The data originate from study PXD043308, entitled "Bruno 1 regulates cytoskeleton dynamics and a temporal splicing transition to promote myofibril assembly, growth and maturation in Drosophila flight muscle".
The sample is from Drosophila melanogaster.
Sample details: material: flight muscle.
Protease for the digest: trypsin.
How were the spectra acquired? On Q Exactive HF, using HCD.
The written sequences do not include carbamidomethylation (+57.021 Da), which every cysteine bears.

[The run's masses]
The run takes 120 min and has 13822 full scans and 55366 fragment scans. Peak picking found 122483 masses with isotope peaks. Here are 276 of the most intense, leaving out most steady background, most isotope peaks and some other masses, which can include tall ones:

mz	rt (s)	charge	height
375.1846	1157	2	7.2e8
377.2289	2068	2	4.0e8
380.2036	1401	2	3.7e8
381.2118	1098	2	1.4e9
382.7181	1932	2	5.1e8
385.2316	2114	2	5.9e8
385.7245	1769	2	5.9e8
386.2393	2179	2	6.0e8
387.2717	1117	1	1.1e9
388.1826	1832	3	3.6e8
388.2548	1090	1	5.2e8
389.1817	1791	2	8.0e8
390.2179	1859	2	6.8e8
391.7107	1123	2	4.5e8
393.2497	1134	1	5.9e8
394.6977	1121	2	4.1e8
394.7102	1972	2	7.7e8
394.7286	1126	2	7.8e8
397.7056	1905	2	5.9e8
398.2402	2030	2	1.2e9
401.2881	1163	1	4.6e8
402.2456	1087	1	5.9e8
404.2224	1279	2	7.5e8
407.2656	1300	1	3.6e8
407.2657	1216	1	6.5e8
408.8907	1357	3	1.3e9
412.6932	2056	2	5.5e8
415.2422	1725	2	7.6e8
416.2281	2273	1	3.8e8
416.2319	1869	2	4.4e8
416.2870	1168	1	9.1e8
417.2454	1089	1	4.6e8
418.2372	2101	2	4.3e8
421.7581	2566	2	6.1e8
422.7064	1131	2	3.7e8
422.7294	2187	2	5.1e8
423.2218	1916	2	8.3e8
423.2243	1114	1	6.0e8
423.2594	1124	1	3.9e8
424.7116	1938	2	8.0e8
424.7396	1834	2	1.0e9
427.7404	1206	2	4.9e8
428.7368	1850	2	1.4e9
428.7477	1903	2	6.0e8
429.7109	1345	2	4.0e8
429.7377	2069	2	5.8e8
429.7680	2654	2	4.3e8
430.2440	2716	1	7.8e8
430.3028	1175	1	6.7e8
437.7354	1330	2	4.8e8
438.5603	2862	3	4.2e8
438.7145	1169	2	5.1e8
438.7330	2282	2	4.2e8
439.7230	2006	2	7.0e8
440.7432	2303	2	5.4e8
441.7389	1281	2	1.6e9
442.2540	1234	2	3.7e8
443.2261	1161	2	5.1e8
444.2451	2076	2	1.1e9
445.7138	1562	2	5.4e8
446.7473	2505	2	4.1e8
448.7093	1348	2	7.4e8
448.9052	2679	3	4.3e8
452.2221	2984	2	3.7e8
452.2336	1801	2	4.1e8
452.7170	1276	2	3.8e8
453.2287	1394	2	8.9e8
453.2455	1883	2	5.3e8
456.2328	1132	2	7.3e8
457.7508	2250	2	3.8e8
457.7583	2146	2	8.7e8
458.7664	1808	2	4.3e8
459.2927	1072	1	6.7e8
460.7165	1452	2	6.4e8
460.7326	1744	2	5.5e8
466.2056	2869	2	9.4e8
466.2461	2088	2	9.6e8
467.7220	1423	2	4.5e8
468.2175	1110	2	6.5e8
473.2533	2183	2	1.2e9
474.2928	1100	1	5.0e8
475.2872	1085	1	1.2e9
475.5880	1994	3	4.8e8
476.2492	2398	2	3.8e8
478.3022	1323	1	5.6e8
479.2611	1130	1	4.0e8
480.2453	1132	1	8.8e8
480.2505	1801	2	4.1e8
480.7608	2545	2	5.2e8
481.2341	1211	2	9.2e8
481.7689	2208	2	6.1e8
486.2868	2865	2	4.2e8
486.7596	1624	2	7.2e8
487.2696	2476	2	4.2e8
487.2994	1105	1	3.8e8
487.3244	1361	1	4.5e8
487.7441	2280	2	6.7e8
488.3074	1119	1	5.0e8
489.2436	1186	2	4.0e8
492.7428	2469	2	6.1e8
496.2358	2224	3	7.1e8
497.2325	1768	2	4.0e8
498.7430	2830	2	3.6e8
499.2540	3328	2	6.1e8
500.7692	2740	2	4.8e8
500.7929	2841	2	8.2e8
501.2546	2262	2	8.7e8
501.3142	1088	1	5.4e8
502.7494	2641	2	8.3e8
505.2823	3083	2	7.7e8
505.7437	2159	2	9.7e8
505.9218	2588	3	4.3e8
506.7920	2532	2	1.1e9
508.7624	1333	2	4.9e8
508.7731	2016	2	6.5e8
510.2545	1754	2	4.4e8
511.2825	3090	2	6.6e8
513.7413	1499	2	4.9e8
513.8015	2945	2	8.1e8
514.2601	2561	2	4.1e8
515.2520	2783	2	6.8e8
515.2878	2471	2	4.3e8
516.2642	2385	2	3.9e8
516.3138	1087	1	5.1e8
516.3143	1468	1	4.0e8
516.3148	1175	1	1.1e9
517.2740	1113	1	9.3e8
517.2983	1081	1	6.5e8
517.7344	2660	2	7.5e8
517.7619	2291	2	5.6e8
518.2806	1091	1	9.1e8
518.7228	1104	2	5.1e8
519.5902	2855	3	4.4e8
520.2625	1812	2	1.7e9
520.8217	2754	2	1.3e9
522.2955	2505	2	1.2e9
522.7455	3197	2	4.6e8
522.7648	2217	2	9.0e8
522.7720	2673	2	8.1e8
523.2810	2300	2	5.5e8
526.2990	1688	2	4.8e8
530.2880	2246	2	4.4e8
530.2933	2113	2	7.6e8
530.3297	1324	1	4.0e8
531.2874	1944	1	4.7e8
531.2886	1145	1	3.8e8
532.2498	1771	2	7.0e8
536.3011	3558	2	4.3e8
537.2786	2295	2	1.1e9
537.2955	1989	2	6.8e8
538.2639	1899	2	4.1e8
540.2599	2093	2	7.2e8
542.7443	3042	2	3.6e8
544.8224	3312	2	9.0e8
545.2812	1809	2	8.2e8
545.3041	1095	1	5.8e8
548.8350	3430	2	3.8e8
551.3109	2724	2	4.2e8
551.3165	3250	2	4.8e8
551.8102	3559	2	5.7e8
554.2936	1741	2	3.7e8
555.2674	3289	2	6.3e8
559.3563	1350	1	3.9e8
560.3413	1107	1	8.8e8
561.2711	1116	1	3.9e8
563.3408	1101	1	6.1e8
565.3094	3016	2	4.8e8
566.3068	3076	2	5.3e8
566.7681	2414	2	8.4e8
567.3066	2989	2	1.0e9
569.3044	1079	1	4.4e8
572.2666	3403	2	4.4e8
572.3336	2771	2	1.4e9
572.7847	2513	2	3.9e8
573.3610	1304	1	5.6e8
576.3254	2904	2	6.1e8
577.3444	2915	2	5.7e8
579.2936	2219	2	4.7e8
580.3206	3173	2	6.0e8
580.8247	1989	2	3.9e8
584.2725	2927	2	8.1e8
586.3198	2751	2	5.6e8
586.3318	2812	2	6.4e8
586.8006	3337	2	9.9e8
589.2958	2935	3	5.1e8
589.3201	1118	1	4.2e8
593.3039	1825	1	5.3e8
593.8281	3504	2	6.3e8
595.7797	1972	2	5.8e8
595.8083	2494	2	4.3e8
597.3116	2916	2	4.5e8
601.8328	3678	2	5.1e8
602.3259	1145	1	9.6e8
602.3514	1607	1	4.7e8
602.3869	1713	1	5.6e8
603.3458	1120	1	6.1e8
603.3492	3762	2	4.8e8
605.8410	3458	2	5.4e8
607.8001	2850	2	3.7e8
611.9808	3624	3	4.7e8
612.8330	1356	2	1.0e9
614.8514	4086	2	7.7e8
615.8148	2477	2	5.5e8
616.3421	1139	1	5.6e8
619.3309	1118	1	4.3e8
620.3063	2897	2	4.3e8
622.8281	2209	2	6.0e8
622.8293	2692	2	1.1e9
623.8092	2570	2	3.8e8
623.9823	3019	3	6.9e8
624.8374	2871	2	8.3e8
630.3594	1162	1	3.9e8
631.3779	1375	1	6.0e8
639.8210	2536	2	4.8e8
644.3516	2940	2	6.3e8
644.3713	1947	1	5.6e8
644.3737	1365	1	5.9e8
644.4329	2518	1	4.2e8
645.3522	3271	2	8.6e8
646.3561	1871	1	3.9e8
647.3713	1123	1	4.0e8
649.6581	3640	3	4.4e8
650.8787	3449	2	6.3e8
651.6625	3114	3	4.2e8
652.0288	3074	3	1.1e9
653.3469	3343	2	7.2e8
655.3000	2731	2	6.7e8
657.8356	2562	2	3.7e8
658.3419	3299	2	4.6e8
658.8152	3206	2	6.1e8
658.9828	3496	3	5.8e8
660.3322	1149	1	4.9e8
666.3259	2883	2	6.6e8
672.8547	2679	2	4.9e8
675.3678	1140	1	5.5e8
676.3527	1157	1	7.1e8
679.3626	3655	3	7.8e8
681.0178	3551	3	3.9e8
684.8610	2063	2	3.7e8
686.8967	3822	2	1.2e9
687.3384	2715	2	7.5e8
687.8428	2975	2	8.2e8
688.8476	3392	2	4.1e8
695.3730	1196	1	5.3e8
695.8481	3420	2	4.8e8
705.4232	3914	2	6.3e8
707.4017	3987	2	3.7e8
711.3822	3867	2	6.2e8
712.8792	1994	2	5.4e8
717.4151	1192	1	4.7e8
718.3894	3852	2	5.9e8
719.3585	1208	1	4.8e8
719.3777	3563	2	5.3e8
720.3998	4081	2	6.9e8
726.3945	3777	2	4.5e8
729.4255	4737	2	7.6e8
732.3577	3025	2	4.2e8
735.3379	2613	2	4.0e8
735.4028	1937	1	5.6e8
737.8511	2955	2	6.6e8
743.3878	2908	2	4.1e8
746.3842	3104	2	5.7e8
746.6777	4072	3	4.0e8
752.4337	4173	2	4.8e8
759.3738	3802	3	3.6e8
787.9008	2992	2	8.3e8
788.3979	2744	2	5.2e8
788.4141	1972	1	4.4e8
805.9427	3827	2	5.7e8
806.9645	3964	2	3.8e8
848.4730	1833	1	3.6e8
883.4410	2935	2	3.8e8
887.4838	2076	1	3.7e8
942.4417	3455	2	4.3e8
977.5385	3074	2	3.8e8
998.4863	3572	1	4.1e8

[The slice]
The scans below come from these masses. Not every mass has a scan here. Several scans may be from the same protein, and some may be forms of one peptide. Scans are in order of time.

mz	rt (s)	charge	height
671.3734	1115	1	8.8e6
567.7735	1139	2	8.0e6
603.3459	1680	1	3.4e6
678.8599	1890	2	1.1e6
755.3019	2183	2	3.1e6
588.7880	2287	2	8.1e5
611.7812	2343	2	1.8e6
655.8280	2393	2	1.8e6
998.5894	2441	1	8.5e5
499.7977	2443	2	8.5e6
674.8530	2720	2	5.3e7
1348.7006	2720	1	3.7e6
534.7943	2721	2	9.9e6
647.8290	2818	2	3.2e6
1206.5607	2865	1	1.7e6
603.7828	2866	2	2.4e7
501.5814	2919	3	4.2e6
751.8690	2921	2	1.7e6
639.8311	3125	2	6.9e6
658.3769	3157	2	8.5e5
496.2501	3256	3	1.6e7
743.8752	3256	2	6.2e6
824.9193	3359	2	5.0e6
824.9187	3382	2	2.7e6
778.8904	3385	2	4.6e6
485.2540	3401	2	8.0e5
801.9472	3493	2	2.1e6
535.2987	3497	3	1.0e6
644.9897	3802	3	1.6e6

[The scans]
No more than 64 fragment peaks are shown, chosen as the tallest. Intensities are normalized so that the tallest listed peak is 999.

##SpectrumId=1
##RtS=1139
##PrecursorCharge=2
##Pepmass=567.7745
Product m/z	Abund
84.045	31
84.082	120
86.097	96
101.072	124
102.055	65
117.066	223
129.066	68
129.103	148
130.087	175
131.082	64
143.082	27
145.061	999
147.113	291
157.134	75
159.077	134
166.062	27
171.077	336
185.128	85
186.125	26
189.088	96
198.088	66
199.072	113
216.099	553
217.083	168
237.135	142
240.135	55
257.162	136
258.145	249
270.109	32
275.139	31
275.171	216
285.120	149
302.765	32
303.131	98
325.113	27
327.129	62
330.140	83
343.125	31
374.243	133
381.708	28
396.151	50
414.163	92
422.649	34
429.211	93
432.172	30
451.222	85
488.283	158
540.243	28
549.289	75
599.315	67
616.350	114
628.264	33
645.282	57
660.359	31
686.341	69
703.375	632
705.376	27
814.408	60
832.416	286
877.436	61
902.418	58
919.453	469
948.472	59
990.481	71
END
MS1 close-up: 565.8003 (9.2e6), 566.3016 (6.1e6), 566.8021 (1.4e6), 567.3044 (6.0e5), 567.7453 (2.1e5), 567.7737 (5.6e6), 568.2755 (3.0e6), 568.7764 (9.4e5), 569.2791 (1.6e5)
Peptide matches:
- SGASESQNVQK (confidence 99%)
Protein: Titin (sls, Q9I7U4)
Peak identities:
* 84.045 = E-H2O immonium
* 84.082 = K-NH3 immonium
* 101.072 = Q immonium
* 102.055 = E immonium
* 117.066 = a2
* 129.066 = GA internal
* 129.103 = y1-H2O
* 130.087 = y1-NH3
* 131.082 = AS-CO internal
* 145.061 = b2
* 147.113 = y1
* 159.077 = AS internal
* 189.088 = SE-CO internal
* 198.088 = b3-H2O
* 199.072 = SE-H2O internal
* 216.099 = b3
* 217.083 = SE internal
* 257.162 = y2-H2O
* 258.145 = y2-NH3
* 275.171 = y2
* 285.120 = b4-H2O
* 303.131 = b4
* 330.140 = SQN internal
* 374.243 = y3
* 414.163 = b5-H2O
* 429.211 = SQNV internal
* 432.172 = b5
* 451.222 = y8-H2O²⁺
* 488.283 = y4
* 599.315 = y5-NH3
* 616.350 = y5
* 686.341 = y6-NH3
* 703.375 = y6
* 814.408 = y7-H2O
* 832.416 = y7
* 902.418 = y8-NH3
* 919.453 = y8
* 990.481 = y9

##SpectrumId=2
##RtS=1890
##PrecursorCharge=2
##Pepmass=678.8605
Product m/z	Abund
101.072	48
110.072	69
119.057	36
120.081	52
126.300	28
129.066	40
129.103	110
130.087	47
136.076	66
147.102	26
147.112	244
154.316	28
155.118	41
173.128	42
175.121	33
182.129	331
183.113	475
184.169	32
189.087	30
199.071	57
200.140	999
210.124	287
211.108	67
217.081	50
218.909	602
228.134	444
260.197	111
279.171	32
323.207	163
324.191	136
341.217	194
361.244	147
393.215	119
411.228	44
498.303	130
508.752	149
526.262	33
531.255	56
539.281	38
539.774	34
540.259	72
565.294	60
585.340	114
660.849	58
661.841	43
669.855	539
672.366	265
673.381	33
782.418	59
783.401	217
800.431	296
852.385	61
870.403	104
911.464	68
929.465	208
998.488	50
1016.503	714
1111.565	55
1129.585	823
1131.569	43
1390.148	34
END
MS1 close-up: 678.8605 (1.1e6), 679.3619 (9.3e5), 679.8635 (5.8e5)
Peptide matches:
- QVLSEQSSHTLK (confidence 99%)
Protein: Titin (sls, Q9I7U4)
Peak identities:
* 101.072 = a1
* 110.072 = H immonium
* 129.103 = y1-H2O
* 130.087 = y1-NH3
* 147.112 = y1
* 189.087 = SE-CO internal
* 199.071 = SE-H2O internal
* 200.140 = a2
* 210.124 = b2-H2O
* 211.108 = b2-NH3
* 217.081 = SE internal
* 228.134 = b2
* 260.197 = y2
* 323.207 = b3-H2O
* 324.191 = b3-NH3
* 341.217 = b3
* 361.244 = y3
* 411.228 = b4-NH3
* 498.303 = y4
* 508.752 = y9²⁺
* 539.281 = b5-H2O
* 540.259 = b5-NH3
* 565.294 = y10²⁺
* 585.340 = y5
* 669.855 = p-H2O²⁺
* 672.366 = y6
* 782.418 = y7-H2O
* 783.401 = y7-NH3
* 800.431 = y7
* 911.464 = y8-H2O
* 929.465 = y8
* 998.488 = y9-H2O
* 1016.503 = y9
* 1111.565 = y10-H2O
* 1129.585 = y10

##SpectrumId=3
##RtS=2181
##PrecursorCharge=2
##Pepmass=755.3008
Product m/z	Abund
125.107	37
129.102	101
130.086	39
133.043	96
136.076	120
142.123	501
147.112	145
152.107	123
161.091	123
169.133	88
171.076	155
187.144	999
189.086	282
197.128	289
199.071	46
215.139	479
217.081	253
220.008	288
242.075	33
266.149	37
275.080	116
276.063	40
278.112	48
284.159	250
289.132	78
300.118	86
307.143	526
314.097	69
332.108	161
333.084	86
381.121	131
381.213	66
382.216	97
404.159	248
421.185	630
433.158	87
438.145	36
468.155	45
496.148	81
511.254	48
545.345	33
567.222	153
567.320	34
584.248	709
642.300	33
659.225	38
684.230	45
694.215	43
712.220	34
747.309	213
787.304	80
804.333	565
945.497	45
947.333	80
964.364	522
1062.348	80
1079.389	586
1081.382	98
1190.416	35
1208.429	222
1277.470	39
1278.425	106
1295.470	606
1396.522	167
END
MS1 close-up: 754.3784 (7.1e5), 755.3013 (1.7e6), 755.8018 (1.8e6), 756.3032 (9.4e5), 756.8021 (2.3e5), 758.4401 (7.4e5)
Peptide matches:
- ITSEDCGYYNCK (confidence 99%)
Protein: Titin (sls, Q9I7U4)
Peak identities:
* 129.102 = y1-H2O
* 130.086 = y1-NH3
* 133.043 = C(cam) immonium
* 136.076 = Y immonium
* 147.112 = y1
* 161.091 = TS-CO internal
* 171.076 = TS-H2O internal
* 187.144 = a2
* 189.086 = TS internal
* 197.128 = b2-H2O
* 199.071 = SE-H2O internal
* 215.139 = b2
* 217.081 = SE internal
* 275.080 = NC internal
* 276.063 = DC internal
* 278.112 = YN internal
* 284.159 = b3-H2O
* 289.132 = y2-H2O
* 307.143 = y2
* 314.097 = SED-H2O internal
* 332.108 = SED internal
* 333.084 = DCG internal
* 381.121 = CGY internal
* 404.159 = y3-NH3
* 421.185 = y3
* 433.158 = TSED internal
* 438.145 = YNC internal
* 496.148 = DCGY internal
* 567.222 = y4-NH3
* 584.248 = y4
* 747.309 = y5
* 787.304 = y6-NH3
* 804.333 = y6
* 947.333 = y7-NH3
* 964.364 = y7
* 1079.389 = y8
* 1190.416 = y9-H2O
* 1208.429 = y9
* 1295.470 = y10
* 1396.522 = y11

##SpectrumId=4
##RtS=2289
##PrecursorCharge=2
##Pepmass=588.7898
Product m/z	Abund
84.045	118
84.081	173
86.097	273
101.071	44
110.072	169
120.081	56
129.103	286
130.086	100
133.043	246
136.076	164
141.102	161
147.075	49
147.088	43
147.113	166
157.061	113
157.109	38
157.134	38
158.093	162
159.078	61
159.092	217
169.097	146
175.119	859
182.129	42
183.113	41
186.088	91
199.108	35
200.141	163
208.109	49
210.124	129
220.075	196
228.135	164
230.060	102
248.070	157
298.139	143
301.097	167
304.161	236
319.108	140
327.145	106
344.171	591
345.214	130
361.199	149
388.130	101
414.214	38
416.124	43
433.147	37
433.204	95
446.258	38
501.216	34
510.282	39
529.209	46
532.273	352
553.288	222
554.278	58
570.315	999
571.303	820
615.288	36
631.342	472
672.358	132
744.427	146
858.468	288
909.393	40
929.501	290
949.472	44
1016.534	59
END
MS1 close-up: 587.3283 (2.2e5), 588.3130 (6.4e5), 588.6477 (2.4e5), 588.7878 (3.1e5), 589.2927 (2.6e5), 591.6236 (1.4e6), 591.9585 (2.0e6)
Peptide matches:
- CSANLVVEER (confidence 99%)
Protein: Titin (sls, Q9I7U4)
Peak identities:
* 84.045 = E-H2O immonium
* 86.097 = L/I immonium
* 133.043 = a1
* 157.109 = y1-H2O
* 158.093 = y1-NH3
* 175.119 = y1
* 220.075 = a2
* 230.060 = b2-H2O
* 248.070 = b2
* 301.097 = b3-H2O
* 304.161 = y2
* 319.108 = b3
* 416.124 = b4-NH3
* 433.147 = b4
* 433.204 = y3
* 529.209 = b5-NH3
* 532.273 = y4
* 631.342 = y5
* 744.427 = y6
* 858.468 = y7
* 929.501 = y8
* 1016.534 = y9

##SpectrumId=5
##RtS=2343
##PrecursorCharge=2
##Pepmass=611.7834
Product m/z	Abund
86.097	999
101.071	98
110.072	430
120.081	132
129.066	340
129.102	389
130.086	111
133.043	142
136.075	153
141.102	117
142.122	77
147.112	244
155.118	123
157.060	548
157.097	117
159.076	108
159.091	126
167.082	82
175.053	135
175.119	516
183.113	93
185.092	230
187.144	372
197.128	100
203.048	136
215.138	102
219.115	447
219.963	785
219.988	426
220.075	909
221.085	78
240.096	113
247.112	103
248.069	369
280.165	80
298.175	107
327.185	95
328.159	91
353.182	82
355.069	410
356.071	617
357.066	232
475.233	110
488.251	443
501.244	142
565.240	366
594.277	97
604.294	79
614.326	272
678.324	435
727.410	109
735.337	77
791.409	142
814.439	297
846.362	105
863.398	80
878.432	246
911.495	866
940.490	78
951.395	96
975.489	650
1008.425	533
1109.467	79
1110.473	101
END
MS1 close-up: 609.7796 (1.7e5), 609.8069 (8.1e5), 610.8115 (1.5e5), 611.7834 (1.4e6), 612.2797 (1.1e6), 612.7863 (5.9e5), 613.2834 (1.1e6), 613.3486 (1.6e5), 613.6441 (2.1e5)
Peptide matches:
- CSPSLLNEM[Oxidation]R (confidence 99%)
Protein: Titin (sls, Q9I7U4)
Peak identities:
* 86.097 = L/I immonium
* 133.043 = a1
* 175.119 = y1
* 220.075 = a2
* 248.069 = b2
* 280.165 = PSL-H2O internal
* 298.175 = PSL internal
* 488.251 = y8²⁺
* 501.244 = y4-CH4SO
* 565.240 = y4
* 614.326 = y5-CH4SO
* 678.324 = y5
* 727.410 = y6-CH4SO
* 791.409 = y6
* 814.439 = y7-CH4SO
* 911.495 = y8-CH4SO
* 975.489 = y8

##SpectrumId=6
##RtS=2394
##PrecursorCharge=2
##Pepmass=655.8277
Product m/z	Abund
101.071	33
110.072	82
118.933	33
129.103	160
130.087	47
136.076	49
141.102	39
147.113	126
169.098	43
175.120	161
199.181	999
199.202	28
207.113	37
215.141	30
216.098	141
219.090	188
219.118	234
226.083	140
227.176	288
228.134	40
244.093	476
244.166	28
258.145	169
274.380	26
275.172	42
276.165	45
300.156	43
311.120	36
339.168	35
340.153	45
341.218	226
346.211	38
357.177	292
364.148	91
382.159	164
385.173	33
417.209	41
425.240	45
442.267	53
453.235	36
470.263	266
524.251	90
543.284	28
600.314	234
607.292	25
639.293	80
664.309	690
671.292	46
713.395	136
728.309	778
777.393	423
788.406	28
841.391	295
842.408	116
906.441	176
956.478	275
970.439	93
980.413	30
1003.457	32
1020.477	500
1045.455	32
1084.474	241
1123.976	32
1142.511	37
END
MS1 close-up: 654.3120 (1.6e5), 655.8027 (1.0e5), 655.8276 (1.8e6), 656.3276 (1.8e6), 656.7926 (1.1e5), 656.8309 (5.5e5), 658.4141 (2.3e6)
Peptide matches:
- LINEIGM[Oxidation]TM[Oxidation]TR (confidence 99%)
Protein: Titin (sls, Q9I7U4)
Peak identities:
* 175.120 = y1
* 199.181 = a2
* 227.176 = b2
* 276.165 = y2
* 300.156 = EIG internal
* 339.168 = INE-H2O internal
* 341.218 = b3
* 357.177 = INE internal
* 442.267 = a4
* 453.235 = b4-NH3
* 470.263 = b4
* 524.251 = y4
* 607.292 = y5-CH4SO
* 664.309 = y6-CH4SO
* 671.292 = y5
* 728.309 = y6
* 777.393 = y7-CH4SO
* 841.391 = y7
* 906.441 = y8-CH4SO
* 970.439 = y8
* 1020.477 = y9-CH4SO
* 1084.474 = y9

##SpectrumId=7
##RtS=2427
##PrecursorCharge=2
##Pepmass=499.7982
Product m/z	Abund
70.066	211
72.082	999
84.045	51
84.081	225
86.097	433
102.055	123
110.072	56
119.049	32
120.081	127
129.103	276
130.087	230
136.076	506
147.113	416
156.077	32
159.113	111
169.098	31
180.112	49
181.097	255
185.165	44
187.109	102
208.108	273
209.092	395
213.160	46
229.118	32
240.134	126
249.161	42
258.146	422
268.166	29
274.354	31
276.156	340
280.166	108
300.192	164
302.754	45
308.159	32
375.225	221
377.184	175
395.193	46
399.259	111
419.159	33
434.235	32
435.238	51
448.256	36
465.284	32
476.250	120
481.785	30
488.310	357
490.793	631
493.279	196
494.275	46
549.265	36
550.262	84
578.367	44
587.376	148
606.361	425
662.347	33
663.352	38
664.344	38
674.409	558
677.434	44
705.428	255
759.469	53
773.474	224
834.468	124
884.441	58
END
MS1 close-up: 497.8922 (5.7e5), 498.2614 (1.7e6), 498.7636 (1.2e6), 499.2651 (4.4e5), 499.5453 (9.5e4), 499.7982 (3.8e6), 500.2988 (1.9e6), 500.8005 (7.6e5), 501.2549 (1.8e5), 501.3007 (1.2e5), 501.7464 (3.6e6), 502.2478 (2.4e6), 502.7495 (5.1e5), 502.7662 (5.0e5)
Peptide matches:
- QPVSVLVEK (confidence 99%)
Protein: Titin (sls, Q9I7U4)
Peak identities:
* 70.066 = P immonium
* 72.082 = V immonium
* 84.045 = E-H2O immonium
* 84.081 = K-NH3 immonium
* 86.097 = L/I immonium
* 102.055 = E immonium
* 129.103 = y1-H2O
* 130.087 = y1-NH3
* 147.113 = y1
* 159.113 = VS-CO internal
* 169.098 = VS-H2O internal
* 185.165 = VL-CO internal
* 187.109 = VS internal
* 208.108 = b2-H2O
* 209.092 = b2-NH3
* 213.160 = VL internal
* 229.118 = VE internal
* 258.146 = y2-H2O
* 276.156 = y2
* 300.192 = SVL internal
* 308.159 = b3-NH3
* 375.225 = y3
* 395.193 = b4-NH3
* 399.259 = VSVL internal
* 488.310 = y4
* 490.793 = p-H2O²⁺
* 493.279 = b5-H2O
* 587.376 = y5
* 606.361 = b6-H2O
* 674.409 = y6
* 705.428 = b7-H2O
* 773.474 = y7
* 834.468 = b8-H2O

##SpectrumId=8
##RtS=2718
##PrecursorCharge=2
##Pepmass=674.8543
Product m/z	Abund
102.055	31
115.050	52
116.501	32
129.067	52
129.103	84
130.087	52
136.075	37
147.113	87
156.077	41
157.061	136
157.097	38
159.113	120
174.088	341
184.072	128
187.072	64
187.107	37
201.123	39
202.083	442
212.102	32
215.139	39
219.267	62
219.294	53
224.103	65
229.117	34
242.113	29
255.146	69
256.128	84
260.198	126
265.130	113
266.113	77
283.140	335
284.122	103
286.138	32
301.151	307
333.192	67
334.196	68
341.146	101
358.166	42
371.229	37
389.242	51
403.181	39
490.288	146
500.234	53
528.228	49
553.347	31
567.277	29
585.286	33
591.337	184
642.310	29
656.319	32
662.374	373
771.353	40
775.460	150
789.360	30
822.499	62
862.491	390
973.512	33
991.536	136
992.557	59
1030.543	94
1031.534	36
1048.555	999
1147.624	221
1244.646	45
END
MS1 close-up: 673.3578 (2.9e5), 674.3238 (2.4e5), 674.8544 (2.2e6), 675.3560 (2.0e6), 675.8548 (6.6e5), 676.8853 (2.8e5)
Peptide matches:
- NSVGESIATTELK (confidence 99%)
Protein: Titin (sls, Q9I7U4)
Peak identities:
* 102.055 = E immonium
* 129.103 = y1-H2O
* 130.087 = y1-NH3
* 147.113 = y1
* 157.097 = VG internal
* 159.113 = SV-CO internal
* 174.088 = a2
* 184.072 = b2-H2O
* 187.072 = GE internal
* 187.107 = SV internal
* 201.123 = SI internal
* 202.083 = b2
* 260.198 = y2
* 283.140 = b3-H2O
* 284.122 = b3-NH3
* 286.138 = VGE internal
* 301.151 = b3
* 341.146 = b4-NH3
* 371.229 = y3-H2O
* 389.242 = y3
* 403.181 = ATTE internal
* 490.288 = y4
* 591.337 = y5
* 662.374 = y6
* 775.460 = y7
* 862.491 = y8
* 991.536 = y9
* 1030.543 = y10-H2O
* 1031.534 = y10-NH3
* 1048.555 = y10
* 1147.624 = y11

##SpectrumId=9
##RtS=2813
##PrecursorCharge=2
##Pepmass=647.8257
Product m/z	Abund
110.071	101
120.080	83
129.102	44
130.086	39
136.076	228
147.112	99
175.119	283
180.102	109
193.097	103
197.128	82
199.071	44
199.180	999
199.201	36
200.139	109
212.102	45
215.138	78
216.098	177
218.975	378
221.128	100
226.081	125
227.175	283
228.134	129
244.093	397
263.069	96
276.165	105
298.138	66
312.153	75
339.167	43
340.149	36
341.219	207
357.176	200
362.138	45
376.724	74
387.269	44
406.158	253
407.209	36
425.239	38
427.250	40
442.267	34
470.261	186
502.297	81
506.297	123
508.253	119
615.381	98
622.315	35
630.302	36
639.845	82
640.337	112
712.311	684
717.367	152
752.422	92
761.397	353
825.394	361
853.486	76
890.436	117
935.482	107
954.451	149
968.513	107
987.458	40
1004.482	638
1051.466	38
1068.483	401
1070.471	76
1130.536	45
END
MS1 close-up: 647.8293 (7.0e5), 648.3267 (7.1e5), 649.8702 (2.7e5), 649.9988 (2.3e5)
Compared with scan 6, this peptide measures about 16.00 Da lighter. Recurring here: scan 6's b2, b3, b4, y1 and y2. Shifted by that mass: that scan's y4 to 508.253, y6 to 712.311, y7 to 825.394, y8 to 954.451, y9 to 1068.483.
Peptide matches:
- LINEIGM[Oxidation]TMTR (confidence 99%)
Protein: Titin (sls, Q9I7U4)
Peak identities:
* 175.119 = y1
* 199.180 = a2
* 227.175 = b2
* 276.165 = y2
* 339.167 = INE-H2O internal
* 341.219 = b3
* 357.176 = INE internal
* 407.209 = y3
* 442.267 = a4
* 470.261 = b4
* 508.253 = y4
* 712.311 = y6
* 761.397 = y7-CH4SO
* 825.394 = y7
* 890.436 = y8-CH4SO
* 954.451 = y8
* 1004.482 = y9-CH4SO
* 1051.466 = y9-NH3
* 1068.483 = y9

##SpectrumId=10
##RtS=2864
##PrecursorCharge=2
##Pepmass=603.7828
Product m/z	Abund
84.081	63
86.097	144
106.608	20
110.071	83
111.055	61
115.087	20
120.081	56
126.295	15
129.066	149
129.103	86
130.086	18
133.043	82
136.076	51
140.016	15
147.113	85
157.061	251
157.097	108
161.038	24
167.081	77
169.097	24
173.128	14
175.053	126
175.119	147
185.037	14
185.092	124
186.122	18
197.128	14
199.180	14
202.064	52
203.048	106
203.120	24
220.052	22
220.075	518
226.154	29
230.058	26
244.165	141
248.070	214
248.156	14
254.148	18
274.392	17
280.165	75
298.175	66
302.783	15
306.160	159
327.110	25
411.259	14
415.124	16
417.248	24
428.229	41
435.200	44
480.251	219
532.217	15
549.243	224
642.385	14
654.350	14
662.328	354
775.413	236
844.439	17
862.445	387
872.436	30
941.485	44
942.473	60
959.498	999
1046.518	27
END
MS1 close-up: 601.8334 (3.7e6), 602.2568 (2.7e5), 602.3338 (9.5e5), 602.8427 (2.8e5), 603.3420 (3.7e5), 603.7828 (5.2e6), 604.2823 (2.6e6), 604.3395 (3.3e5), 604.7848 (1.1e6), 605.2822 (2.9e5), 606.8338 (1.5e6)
Relative to scan 5, this peptide measures about 16.00 Da lighter. Recurring here: that scan's b2 and y1. Moved by the same mass, divided by the ion's charge: scan 5's y4 to 549.243, y5 to 662.328, y6 to 775.413, y8 to 959.498, y8²⁺ to 480.251.
Peptide matches:
- CSPSLLNEMR (confidence 99%)
Protein: Titin (sls, Q9I7U4)
Peak identities:
* 86.097 = L/I immonium
* 133.043 = a1
* 157.097 = SP-CO internal
* 167.081 = SP-H2O internal
* 175.119 = y1
* 185.092 = SP internal
* 220.075 = a2
* 230.058 = b2-H2O
* 248.070 = b2
* 280.165 = PSL-H2O internal
* 298.175 = PSL internal
* 306.160 = y2
* 327.110 = b3-H2O
* 411.259 = PSLL internal
* 435.200 = y3
* 480.251 = y8²⁺
* 532.217 = y4-NH3
* 549.243 = y4
* 662.328 = y5
* 775.413 = y6
* 844.439 = y7-H2O
* 862.445 = y7
* 941.485 = y8-H2O
* 942.473 = y8-NH3
* 959.498 = y8

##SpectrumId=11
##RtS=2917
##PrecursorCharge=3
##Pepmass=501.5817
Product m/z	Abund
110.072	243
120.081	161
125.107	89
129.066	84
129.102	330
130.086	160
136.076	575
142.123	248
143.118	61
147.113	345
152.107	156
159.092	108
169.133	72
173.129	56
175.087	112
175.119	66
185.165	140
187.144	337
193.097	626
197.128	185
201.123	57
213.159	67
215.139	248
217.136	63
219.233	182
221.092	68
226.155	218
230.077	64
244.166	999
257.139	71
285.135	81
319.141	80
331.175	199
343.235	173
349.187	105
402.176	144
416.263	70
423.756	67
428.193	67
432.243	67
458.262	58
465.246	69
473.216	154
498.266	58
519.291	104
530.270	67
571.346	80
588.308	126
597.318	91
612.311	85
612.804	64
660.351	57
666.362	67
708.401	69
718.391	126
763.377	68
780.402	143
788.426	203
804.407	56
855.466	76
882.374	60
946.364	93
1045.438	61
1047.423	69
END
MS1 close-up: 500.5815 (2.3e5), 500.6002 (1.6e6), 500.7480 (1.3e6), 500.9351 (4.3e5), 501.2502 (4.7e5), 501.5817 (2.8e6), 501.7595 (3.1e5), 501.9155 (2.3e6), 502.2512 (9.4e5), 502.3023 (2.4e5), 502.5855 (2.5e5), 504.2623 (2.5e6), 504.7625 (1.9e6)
Peptide matches:
- LTNDGM[Oxidation]FHLDVPK (confidence 99%)
Protein: Titin (sls, Q9I7U4)
Peak identities:
* 110.072 = H immonium
* 120.081 = F immonium
* 129.102 = y1-H2O
* 130.086 = y1-NH3
* 147.113 = y1
* 187.144 = a2
* 197.128 = b2-H2O
* 215.139 = b2
* 226.155 = y2-H2O
* 244.166 = y2
* 343.235 = y3
* 458.262 = y4
* 465.246 = HLDV internal
* 498.266 = y9-CH4SO²⁺
* 530.270 = y9²⁺
* 571.346 = y5
* 708.401 = y6
* 855.466 = y7

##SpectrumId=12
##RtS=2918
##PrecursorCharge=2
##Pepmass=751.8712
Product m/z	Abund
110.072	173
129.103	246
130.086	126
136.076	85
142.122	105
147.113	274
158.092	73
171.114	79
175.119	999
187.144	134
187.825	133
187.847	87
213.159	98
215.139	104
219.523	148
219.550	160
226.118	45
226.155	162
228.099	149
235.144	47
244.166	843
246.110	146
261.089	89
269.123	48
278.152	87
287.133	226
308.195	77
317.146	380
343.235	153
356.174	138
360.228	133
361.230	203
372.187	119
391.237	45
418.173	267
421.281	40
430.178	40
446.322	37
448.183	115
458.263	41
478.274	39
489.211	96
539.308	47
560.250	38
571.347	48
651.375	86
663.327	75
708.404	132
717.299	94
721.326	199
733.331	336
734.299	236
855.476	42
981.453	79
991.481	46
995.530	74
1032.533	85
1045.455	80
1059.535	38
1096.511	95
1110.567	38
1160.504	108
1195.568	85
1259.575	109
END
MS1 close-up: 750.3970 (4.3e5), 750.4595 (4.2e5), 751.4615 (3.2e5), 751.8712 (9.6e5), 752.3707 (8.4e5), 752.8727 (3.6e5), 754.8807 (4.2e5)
The same neutral mass as scan 11, at another charge and at about the same time. Recurring here: that scan's b2, y1, y2, y3, y4, y5, y6 and y7.
Peptide matches:
- LTNDGM[Oxidation]FHLDVPK (confidence 99%)
Protein: Titin (sls, Q9I7U4)
Peak identities:
* 110.072 = H immonium
* 129.103 = y1-H2O
* 130.086 = y1-NH3
* 147.113 = y1
* 187.144 = a2
* 215.139 = b2
* 226.155 = y2-H2O
* 244.166 = y2
* 343.235 = y3
* 458.263 = y4
* 571.347 = y5
* 708.404 = y6
* 855.476 = y7
* 995.530 = y9-CH4SO
* 1059.535 = y9
* 1096.511 = b10-CH4SO
* 1110.567 = y10-CH4SO
* 1160.504 = b10
* 1195.568 = b11-CH4SO
* 1259.575 = b11

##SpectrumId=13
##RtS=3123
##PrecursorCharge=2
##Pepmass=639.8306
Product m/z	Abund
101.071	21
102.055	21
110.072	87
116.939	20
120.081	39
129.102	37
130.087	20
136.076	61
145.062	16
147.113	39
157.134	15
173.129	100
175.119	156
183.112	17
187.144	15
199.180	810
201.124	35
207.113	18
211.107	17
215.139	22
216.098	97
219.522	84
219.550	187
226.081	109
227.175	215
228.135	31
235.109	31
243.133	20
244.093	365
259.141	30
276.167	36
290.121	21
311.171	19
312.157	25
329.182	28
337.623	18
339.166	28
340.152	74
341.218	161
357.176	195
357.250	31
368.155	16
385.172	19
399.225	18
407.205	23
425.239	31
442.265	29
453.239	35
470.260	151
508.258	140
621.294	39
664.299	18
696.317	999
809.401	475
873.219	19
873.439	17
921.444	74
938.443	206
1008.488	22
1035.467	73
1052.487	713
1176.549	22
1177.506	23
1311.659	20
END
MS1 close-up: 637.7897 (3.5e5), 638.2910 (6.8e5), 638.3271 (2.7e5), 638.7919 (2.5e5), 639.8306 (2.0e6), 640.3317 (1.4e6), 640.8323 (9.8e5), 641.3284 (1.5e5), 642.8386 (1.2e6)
Relative to scan 9, this peptide measures about 15.99 Da lighter. Shared peaks include that scan's b2, b3, b4, y1, y2, y3 and y4. Moved by the same mass: that scan's y6 to 696.317, y7 to 809.401, y8 to 938.443, y9 to 1052.487.
Peptide matches:
- LINEIGMTMTR (confidence 99%)
Protein: Titin (sls, Q9I7U4)
Peak identities:
* 102.055 = E immonium
* 175.119 = y1
* 199.180 = a2
* 215.139 = EI-CO internal
* 216.098 = NE-CO internal
* 226.081 = NE-H2O internal
* 227.175 = b2
* 228.135 = IN internal
* 243.133 = EI internal
* 244.093 = NE internal
* 259.141 = y2-NH3
* 276.167 = y2
* 339.166 = INE-H2O internal
* 340.152 = y6-NH3²⁺
* 341.218 = b3
* 357.176 = INE internal
* 407.205 = y3
* 442.265 = a4
* 453.239 = b4-NH3
* 470.260 = b4
* 508.258 = y4
* 696.317 = y6
* 809.401 = y7
* 938.443 = y8
* 1035.467 = y9-NH3
* 1052.487 = y9

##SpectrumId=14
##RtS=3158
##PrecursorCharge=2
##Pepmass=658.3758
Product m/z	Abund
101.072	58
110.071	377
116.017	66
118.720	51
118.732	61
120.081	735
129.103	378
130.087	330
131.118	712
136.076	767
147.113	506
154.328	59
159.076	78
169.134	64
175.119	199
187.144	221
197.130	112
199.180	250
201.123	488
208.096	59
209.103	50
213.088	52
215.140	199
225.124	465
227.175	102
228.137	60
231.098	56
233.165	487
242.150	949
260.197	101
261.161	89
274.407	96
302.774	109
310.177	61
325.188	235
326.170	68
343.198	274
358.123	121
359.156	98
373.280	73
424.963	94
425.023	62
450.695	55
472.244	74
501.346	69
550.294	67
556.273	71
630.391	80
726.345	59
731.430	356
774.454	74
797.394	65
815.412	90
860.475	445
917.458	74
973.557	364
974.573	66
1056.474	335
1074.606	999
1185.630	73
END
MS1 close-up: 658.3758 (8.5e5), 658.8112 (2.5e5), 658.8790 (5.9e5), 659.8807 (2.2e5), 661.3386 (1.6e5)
Peptide matches:
- LQTLETEQLLK (confidence 99%)
Protein: Titin (sls, Q9I7U4)
Peak identities:
* 101.072 = Q immonium
* 129.103 = y1-H2O
* 130.087 = y1-NH3
* 147.113 = y1
* 187.144 = TL-CO internal
* 197.130 = TL-H2O internal
* 199.180 = LL-CO internal
* 213.088 = ET-H2O internal
* 215.140 = TL internal
* 225.124 = b2-NH3
* 227.175 = LL internal
* 231.098 = ET internal
* 242.150 = b2
* 260.197 = y2
* 325.188 = b3-H2O
* 326.170 = b3-NH3
* 343.198 = b3
* 359.156 = TEQ internal
* 373.280 = y3
* 472.244 = QTLE internal
* 731.430 = y6
* 815.412 = b7
* 860.475 = y7
* 973.557 = y8
* 1074.606 = y9
* 1185.630 = y10-NH3

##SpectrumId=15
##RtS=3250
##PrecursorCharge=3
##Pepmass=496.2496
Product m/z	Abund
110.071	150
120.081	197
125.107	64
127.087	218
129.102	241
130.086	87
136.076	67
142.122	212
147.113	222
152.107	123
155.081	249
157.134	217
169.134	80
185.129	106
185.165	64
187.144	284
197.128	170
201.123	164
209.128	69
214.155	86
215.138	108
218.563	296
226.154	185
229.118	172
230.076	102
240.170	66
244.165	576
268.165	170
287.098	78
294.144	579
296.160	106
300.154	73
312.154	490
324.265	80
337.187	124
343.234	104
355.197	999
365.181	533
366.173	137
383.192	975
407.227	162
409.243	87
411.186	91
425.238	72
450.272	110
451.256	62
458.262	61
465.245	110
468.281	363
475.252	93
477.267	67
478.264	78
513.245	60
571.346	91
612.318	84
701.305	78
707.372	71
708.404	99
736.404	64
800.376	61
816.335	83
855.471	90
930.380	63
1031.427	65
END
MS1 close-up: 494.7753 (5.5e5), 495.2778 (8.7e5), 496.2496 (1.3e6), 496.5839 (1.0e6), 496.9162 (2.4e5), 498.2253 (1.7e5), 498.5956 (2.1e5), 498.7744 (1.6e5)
Compared with scan 11, this peptide measures about 16.00 Da lighter. Recurring here: that scan's b2, y1, y2, y3, y4, y5, y6 and y7.
Peptide matches:
- LTNDGMFHLDVPK (confidence 99%)
Protein: Titin (sls, Q9I7U4)
Peak identities:
* 110.071 = H immonium
* 120.081 = F immonium
* 129.102 = y1-H2O
* 130.086 = y1-NH3
* 147.113 = y1
* 187.144 = a2
* 197.128 = b2-H2O
* 215.138 = b2
* 226.154 = y2-H2O
* 244.165 = y2
* 287.098 = NDG internal
* 312.154 = b3-NH3
* 343.234 = y3
* 425.238 = LDVP internal
* 458.262 = y4
* 465.245 = HLDV internal
* 513.245 = FHLD internal
* 571.346 = y5
* 708.404 = y6
* 855.471 = y7

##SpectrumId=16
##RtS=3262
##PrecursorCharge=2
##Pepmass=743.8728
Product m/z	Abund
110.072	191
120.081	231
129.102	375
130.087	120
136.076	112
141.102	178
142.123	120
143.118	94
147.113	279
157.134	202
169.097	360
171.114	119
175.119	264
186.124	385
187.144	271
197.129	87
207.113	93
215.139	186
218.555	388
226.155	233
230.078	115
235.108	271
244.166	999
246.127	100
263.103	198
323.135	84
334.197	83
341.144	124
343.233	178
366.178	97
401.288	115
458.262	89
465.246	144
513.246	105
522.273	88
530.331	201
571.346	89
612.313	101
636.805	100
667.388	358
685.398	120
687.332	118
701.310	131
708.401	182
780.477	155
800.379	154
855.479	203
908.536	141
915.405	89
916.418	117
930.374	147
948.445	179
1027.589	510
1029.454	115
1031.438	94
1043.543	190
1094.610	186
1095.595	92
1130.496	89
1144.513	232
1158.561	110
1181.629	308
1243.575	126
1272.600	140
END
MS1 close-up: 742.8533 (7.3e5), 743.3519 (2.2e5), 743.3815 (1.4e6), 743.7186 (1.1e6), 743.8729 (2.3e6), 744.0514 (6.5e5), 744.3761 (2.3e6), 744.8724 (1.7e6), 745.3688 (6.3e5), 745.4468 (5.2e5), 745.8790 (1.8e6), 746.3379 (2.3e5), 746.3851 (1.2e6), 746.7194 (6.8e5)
Same neutral mass as scan 15, in a different charge state and at about the same time. Recurring here: that scan's b2, y1, y2, y3, y4, y5, y6 and y7.
Peptide matches:
- LTNDGMFHLDVPK (confidence 99%)
Protein: Titin (sls, Q9I7U4)
Peak identities:
* 110.072 = H immonium
* 120.081 = F immonium
* 129.102 = y1-H2O
* 130.087 = y1-NH3
* 147.113 = y1
* 187.144 = a2
* 197.129 = b2-H2O
* 215.139 = b2
* 226.155 = y2-H2O
* 244.166 = y2
* 343.233 = y3
* 366.178 = HLD internal
* 458.262 = y4
* 465.246 = HLDV internal
* 513.246 = FHLD internal
* 522.273 = y9²⁺
* 571.346 = y5
* 636.805 = y11²⁺
* 687.332 = y12²⁺
* 708.401 = y6
* 855.479 = y7
* 1043.543 = y9
* 1144.513 = b10
* 1158.561 = y10
* 1243.575 = b11
* 1272.600 = y11

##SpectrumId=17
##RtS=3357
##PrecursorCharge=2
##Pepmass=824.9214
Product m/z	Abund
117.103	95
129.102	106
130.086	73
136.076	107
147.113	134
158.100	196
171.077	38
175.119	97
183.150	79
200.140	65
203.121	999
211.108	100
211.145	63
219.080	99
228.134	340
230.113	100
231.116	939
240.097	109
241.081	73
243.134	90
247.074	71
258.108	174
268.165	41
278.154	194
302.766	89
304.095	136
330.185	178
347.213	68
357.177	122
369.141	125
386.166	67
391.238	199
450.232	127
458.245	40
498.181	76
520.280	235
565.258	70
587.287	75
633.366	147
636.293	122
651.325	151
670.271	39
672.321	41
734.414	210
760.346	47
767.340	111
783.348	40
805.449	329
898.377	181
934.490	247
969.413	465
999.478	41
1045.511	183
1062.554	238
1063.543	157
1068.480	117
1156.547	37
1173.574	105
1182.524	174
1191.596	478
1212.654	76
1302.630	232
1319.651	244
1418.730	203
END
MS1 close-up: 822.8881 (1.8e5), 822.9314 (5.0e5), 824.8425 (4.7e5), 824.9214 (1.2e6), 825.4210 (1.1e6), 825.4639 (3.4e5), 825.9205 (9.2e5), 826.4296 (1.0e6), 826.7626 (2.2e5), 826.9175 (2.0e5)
Peptide matches:
- MVVQEQEATLEIMK (confidence 99%)
Protein: Titin (sls, Q9I7U4)
Peak identities:
* 129.102 = y1-H2O
* 130.086 = y1-NH3
* 147.113 = y1
* 200.140 = VQ-CO internal
* 203.121 = a2
* 228.134 = VQ internal
* 230.113 = QE-CO internal
* 231.116 = b2
* 240.097 = QE-H2O internal
* 243.134 = LE internal
* 258.108 = QE internal
* 278.154 = y2
* 330.185 = b3
* 357.177 = VQE internal
* 386.166 = QEQ internal
* 391.238 = y3
* 458.245 = b4
* 520.280 = y4
* 587.287 = b5
* 633.366 = y5
* 651.325 = y11-H2O²⁺
* 734.414 = y6
* 805.449 = y7
* 934.490 = y8
* 1062.554 = y9
* 1173.574 = y10-H2O
* 1191.596 = y10
* 1302.630 = y11-NH3
* 1319.651 = y11
* 1418.730 = y12

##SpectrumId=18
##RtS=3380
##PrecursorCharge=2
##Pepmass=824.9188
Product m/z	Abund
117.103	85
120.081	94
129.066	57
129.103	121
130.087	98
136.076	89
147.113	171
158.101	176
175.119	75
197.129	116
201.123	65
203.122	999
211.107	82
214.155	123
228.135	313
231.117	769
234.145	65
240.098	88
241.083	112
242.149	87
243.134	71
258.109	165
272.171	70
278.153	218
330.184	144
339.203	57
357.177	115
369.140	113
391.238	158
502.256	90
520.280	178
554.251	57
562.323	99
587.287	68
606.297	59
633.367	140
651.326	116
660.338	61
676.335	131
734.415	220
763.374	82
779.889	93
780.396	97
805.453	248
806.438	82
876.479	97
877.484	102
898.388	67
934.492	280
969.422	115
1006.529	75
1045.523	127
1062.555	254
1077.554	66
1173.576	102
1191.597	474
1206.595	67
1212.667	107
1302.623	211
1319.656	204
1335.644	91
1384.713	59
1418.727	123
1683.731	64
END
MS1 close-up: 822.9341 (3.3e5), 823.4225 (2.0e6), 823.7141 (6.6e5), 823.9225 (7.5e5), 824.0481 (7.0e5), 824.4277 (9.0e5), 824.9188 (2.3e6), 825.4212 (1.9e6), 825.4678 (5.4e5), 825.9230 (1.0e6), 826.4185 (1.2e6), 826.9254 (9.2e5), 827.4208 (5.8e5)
The same precursor as scan 17 and at about the same time. Shared peaks include that scan's y5, y6, y7, y8, y9, y10, y11 and y12.
Peptide matches:
- MVVQEQEATLEIMK (confidence 99%)
Protein: Titin (sls, Q9I7U4)
Peak identities:
* 129.103 = y1-H2O
* 130.087 = y1-NH3
* 147.113 = y1
* 203.122 = a2
* 228.135 = VQ internal
* 231.117 = b2
* 240.098 = QE-H2O internal
* 243.134 = LE internal
* 258.109 = QE internal
* 278.153 = y2
* 330.184 = b3
* 357.177 = VQE internal
* 391.238 = y3
* 520.280 = y4
* 587.287 = b5
* 633.367 = y5
* 651.326 = y11-H2O²⁺
* 660.338 = y11²⁺
* 734.415 = y6
* 805.453 = y7
* 934.492 = y8
* 1045.523 = y9-NH3
* 1062.555 = y9
* 1173.576 = y10-H2O
* 1191.597 = y10
* 1302.623 = y11-NH3
* 1319.656 = y11
* 1418.727 = y12

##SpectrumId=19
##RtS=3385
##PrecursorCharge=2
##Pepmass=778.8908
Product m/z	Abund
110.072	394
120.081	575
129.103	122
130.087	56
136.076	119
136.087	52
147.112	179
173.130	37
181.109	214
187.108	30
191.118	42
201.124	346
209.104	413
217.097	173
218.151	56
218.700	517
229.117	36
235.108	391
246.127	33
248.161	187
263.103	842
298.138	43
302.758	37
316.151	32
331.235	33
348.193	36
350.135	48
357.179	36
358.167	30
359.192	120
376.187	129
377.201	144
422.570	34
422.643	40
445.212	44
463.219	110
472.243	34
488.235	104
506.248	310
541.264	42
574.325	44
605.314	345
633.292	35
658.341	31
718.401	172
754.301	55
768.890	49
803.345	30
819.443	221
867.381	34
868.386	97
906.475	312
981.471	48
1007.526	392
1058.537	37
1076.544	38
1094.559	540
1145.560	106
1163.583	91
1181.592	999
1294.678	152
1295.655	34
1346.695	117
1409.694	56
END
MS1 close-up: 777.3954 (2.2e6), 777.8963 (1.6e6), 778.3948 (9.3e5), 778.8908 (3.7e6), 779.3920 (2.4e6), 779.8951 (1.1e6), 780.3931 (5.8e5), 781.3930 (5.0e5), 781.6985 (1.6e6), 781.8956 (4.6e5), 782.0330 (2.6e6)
Peptide matches:
- FDISSTSTIVEETK (confidence 99%)
Protein: Titin (sls, Q9I7U4)
Peak identities:
* 120.081 = F immonium
* 129.103 = y1-H2O
* 130.087 = y1-NH3
* 147.112 = y1
* 173.130 = IS-CO internal
* 201.124 = IS internal
* 229.117 = DI internal
* 235.108 = a2
* 248.161 = y2
* 263.103 = b2
* 298.138 = DIS-H2O internal
* 316.151 = DIS internal
* 348.193 = a3
* 359.192 = y3-H2O
* 376.187 = b3
* 377.201 = y3
* 445.212 = b4-H2O
* 463.219 = b4
* 488.235 = y4-H2O
* 506.248 = y4
* 605.314 = y5
* 633.292 = b6-H2O
* 718.401 = y6
* 819.443 = y7
* 906.475 = y8
* 1007.526 = y9
* 1076.544 = y10-H2O
* 1094.559 = y10
* 1163.583 = y11-H2O
* 1181.592 = y11
* 1294.678 = y12
* 1409.694 = y13

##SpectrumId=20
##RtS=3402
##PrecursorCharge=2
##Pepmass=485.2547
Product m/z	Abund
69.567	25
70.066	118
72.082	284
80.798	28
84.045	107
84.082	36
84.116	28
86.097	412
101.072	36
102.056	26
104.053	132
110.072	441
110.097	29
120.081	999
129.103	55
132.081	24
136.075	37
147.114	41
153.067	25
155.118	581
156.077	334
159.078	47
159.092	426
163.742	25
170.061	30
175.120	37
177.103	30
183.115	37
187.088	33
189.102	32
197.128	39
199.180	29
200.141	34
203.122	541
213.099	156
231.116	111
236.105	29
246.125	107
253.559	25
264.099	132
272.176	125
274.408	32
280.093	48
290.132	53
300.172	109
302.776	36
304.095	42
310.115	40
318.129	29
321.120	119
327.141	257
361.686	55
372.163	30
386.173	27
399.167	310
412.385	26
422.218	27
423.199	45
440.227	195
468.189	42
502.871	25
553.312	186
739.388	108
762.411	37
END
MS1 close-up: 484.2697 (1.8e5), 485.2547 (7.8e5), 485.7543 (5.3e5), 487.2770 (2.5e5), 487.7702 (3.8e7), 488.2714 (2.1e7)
Peptide matches:
- VMWLINGH (confidence 99%)
Protein: Titin (sls, Q9I7U4)
Peak identities:
* 72.082 = V immonium
* 86.097 = L/I immonium
* 104.053 = M immonium
* 110.072 = H immonium
* 156.077 = y1
* 159.092 = W immonium
* 203.122 = a2
* 213.099 = y2
* 231.116 = b2
* 272.176 = WL-CO internal
* 290.132 = MW-CO internal
* 300.172 = WL internal
* 310.115 = y3-NH3
* 318.129 = MW internal
* 327.141 = y3
* 361.686 = y6-NH3²⁺
* 422.218 = y4-H2O
* 423.199 = y4-NH3
* 440.227 = y4
* 553.312 = y5
* 739.388 = y6

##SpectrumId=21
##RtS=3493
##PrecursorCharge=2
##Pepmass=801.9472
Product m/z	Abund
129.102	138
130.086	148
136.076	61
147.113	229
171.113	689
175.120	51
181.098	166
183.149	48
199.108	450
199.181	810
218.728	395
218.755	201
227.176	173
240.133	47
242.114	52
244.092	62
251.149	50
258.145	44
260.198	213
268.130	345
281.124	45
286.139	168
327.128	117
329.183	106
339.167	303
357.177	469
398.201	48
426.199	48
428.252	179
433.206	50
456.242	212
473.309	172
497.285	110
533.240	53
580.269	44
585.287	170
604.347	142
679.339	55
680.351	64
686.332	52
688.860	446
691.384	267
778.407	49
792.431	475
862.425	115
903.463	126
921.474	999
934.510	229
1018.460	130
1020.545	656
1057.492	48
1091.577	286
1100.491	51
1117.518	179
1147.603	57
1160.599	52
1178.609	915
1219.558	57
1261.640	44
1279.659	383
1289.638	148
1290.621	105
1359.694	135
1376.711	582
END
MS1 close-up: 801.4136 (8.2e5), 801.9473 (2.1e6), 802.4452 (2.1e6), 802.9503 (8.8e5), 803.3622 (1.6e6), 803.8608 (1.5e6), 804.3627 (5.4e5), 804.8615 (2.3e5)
Peptide matches:
- IIPTSAVETSMNVIK (confidence 90%)
Protein: Titin (sls, Q9I7U4)
Peak identities:
* 129.102 = y1-H2O
* 130.086 = y1-NH3
* 147.113 = y1
* 171.113 = AV internal
* 181.098 = PT-H2O internal
* 199.108 = PT internal
* 199.181 = a2
* 227.176 = b2
* 240.133 = SAV-H2O internal
* 258.145 = SAV internal
* 260.198 = y2
* 268.130 = PTS-H2O internal
* 286.139 = PTS internal
* 357.177 = PTSA internal
* 473.309 = y4
* 585.287 = PTSAVE internal
* 604.347 = y5
* 680.351 = y13-NH3²⁺
* 688.860 = y13²⁺
* 691.384 = y6
* 792.431 = y7
* 903.463 = y8-H2O
* 921.474 = y8
* 1020.545 = y9
* 1091.577 = y10
* 1160.599 = y11-H2O
* 1178.609 = y11
* 1261.640 = y12-H2O
* 1279.659 = y12
* 1359.694 = y13-NH3
* 1376.711 = y13

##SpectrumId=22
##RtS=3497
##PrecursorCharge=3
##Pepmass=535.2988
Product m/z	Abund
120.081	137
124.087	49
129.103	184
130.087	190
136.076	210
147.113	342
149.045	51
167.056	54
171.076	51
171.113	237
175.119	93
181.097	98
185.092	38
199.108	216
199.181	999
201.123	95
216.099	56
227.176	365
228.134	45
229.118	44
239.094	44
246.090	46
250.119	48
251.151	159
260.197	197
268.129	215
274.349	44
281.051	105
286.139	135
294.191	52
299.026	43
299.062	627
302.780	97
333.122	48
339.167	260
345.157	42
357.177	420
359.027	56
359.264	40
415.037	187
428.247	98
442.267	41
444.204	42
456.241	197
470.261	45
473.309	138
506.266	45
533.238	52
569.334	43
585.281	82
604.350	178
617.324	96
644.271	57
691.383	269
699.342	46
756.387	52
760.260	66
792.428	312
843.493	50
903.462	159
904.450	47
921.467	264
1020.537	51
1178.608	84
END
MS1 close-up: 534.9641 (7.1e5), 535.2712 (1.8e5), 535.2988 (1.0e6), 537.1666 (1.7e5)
Peptide matches:
- IIPTSAVETSMNVIK as its M+1 isotope (confidence 99%)
Protein: Titin (sls, Q9I7U4)
Peak identities:
* 129.103 = y1-H2O
* 130.087 = y1-NH3
* 147.113 = y1
* 171.113 = AV internal
* 181.097 = PT-H2O internal
* 199.108 = PT internal
* 199.181 = a2
* 201.123 = VE-CO internal
* 227.176 = b2
* 229.118 = VE internal
* 246.090 = MN internal
* 260.197 = y2
* 268.129 = PTS-H2O internal
* 286.139 = PTS internal
* 333.122 = SMN internal
* 345.157 = MNV internal
* 357.177 = PTSA internal
* 359.264 = y3
* 456.241 = PTSAV internal
* 473.309 = y4
* 604.350 = y5
* 691.383 = y6
* 792.428 = y7
* 903.462 = y8-H2O
* 904.450 = y8-NH3
* 921.467 = y8
* 1020.537 = y9
* 1178.608 = y11

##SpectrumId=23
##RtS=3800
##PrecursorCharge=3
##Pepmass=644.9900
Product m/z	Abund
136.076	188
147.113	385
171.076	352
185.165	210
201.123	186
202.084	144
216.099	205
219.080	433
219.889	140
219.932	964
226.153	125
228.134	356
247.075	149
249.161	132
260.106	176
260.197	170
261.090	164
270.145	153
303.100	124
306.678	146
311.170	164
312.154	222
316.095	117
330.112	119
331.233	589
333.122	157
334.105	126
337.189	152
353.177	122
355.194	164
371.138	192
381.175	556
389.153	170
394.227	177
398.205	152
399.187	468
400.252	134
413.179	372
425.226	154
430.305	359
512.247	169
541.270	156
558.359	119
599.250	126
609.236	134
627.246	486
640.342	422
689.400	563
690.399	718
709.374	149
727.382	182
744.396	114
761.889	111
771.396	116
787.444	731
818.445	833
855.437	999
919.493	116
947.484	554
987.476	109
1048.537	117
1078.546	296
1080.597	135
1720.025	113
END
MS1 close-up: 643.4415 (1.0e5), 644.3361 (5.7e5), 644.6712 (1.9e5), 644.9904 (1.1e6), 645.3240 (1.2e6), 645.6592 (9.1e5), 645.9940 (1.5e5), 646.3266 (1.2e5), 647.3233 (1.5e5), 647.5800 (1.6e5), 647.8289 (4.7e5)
Peptide matches:
- KPEWVSQMEEMQVALK (confidence 99%)
Protein: Titin (sls, Q9I7U4)
Peak identities:
* 147.113 = y1
* 226.153 = b2
* 260.197 = y2
* 331.233 = y3
* 337.189 = b3-H2O
* 355.194 = b3
* 413.179 = PEW internal
* 430.305 = y4
* 512.247 = PEWV internal
* 541.270 = b4
* 558.359 = y5
* 640.342 = b5
* 689.400 = y6
* 709.374 = b6-H2O
* 727.382 = b6
* 818.445 = y7
* 855.437 = b7
* 947.484 = y8

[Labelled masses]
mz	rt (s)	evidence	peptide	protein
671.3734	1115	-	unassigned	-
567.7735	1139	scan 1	SGASESQNVQK	sls
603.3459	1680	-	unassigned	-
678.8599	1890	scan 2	QVLSEQSSHTLK	sls
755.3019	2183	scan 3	ITSEDCGYYNCK	sls
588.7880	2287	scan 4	CSANLVVEER	sls
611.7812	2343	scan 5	CSPSLLNEM[Oxidation]R	sls
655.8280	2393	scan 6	LINEIGM[Oxidation]TM[Oxidation]TR	sls
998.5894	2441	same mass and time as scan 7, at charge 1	QPVSVLVEK	sls
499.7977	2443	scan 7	QPVSVLVEK	sls
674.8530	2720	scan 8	NSVGESIATTELK	sls
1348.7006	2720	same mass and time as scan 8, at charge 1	NSVGESIATTELK	sls
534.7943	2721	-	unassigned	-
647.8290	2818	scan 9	LINEIGM[Oxidation]TMTR	sls
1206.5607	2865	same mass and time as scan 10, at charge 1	CSPSLLNEMR	sls
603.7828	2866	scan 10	CSPSLLNEMR	sls
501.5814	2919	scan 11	LTNDGM[Oxidation]FHLDVPK	sls
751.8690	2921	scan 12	LTNDGM[Oxidation]FHLDVPK	sls
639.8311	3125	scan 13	LINEIGMTMTR	sls
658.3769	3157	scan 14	LQTLETEQLLK	sls
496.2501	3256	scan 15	LTNDGMFHLDVPK	sls
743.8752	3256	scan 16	LTNDGMFHLDVPK	sls
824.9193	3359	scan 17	MVVQEQEATLEIMK	sls
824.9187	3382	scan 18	MVVQEQEATLEIMK	sls
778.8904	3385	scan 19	FDISSTSTIVEETK	sls
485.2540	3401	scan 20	VMWLINGH	sls
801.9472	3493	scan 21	IIPTSAVETSMNVIK	sls
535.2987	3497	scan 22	IIPTSAVETSMNVIK as its M+1 isotope	sls
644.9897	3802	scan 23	KPEWVSQMEEMQVALK	sls

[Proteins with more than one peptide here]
- Scans 1, 2, 3, 4, 5, 6, 7, 8, 9, 10, 11, 12, 13, 14, 15, 16, 17, 18, 19, 20, 21, 22 and 23: 15 peptides of Titin (sls, Q9I7U4). These scans cover residues 4123-4130, 4140-4152, 4167-4179, 4224-4235, 4268-4278, 4477-4486, 7168-7183, 7187-7196, 7237-7273, 7276-7289, 7307-7317, 7322-7336 and 7339-7347 of its 18141 residues.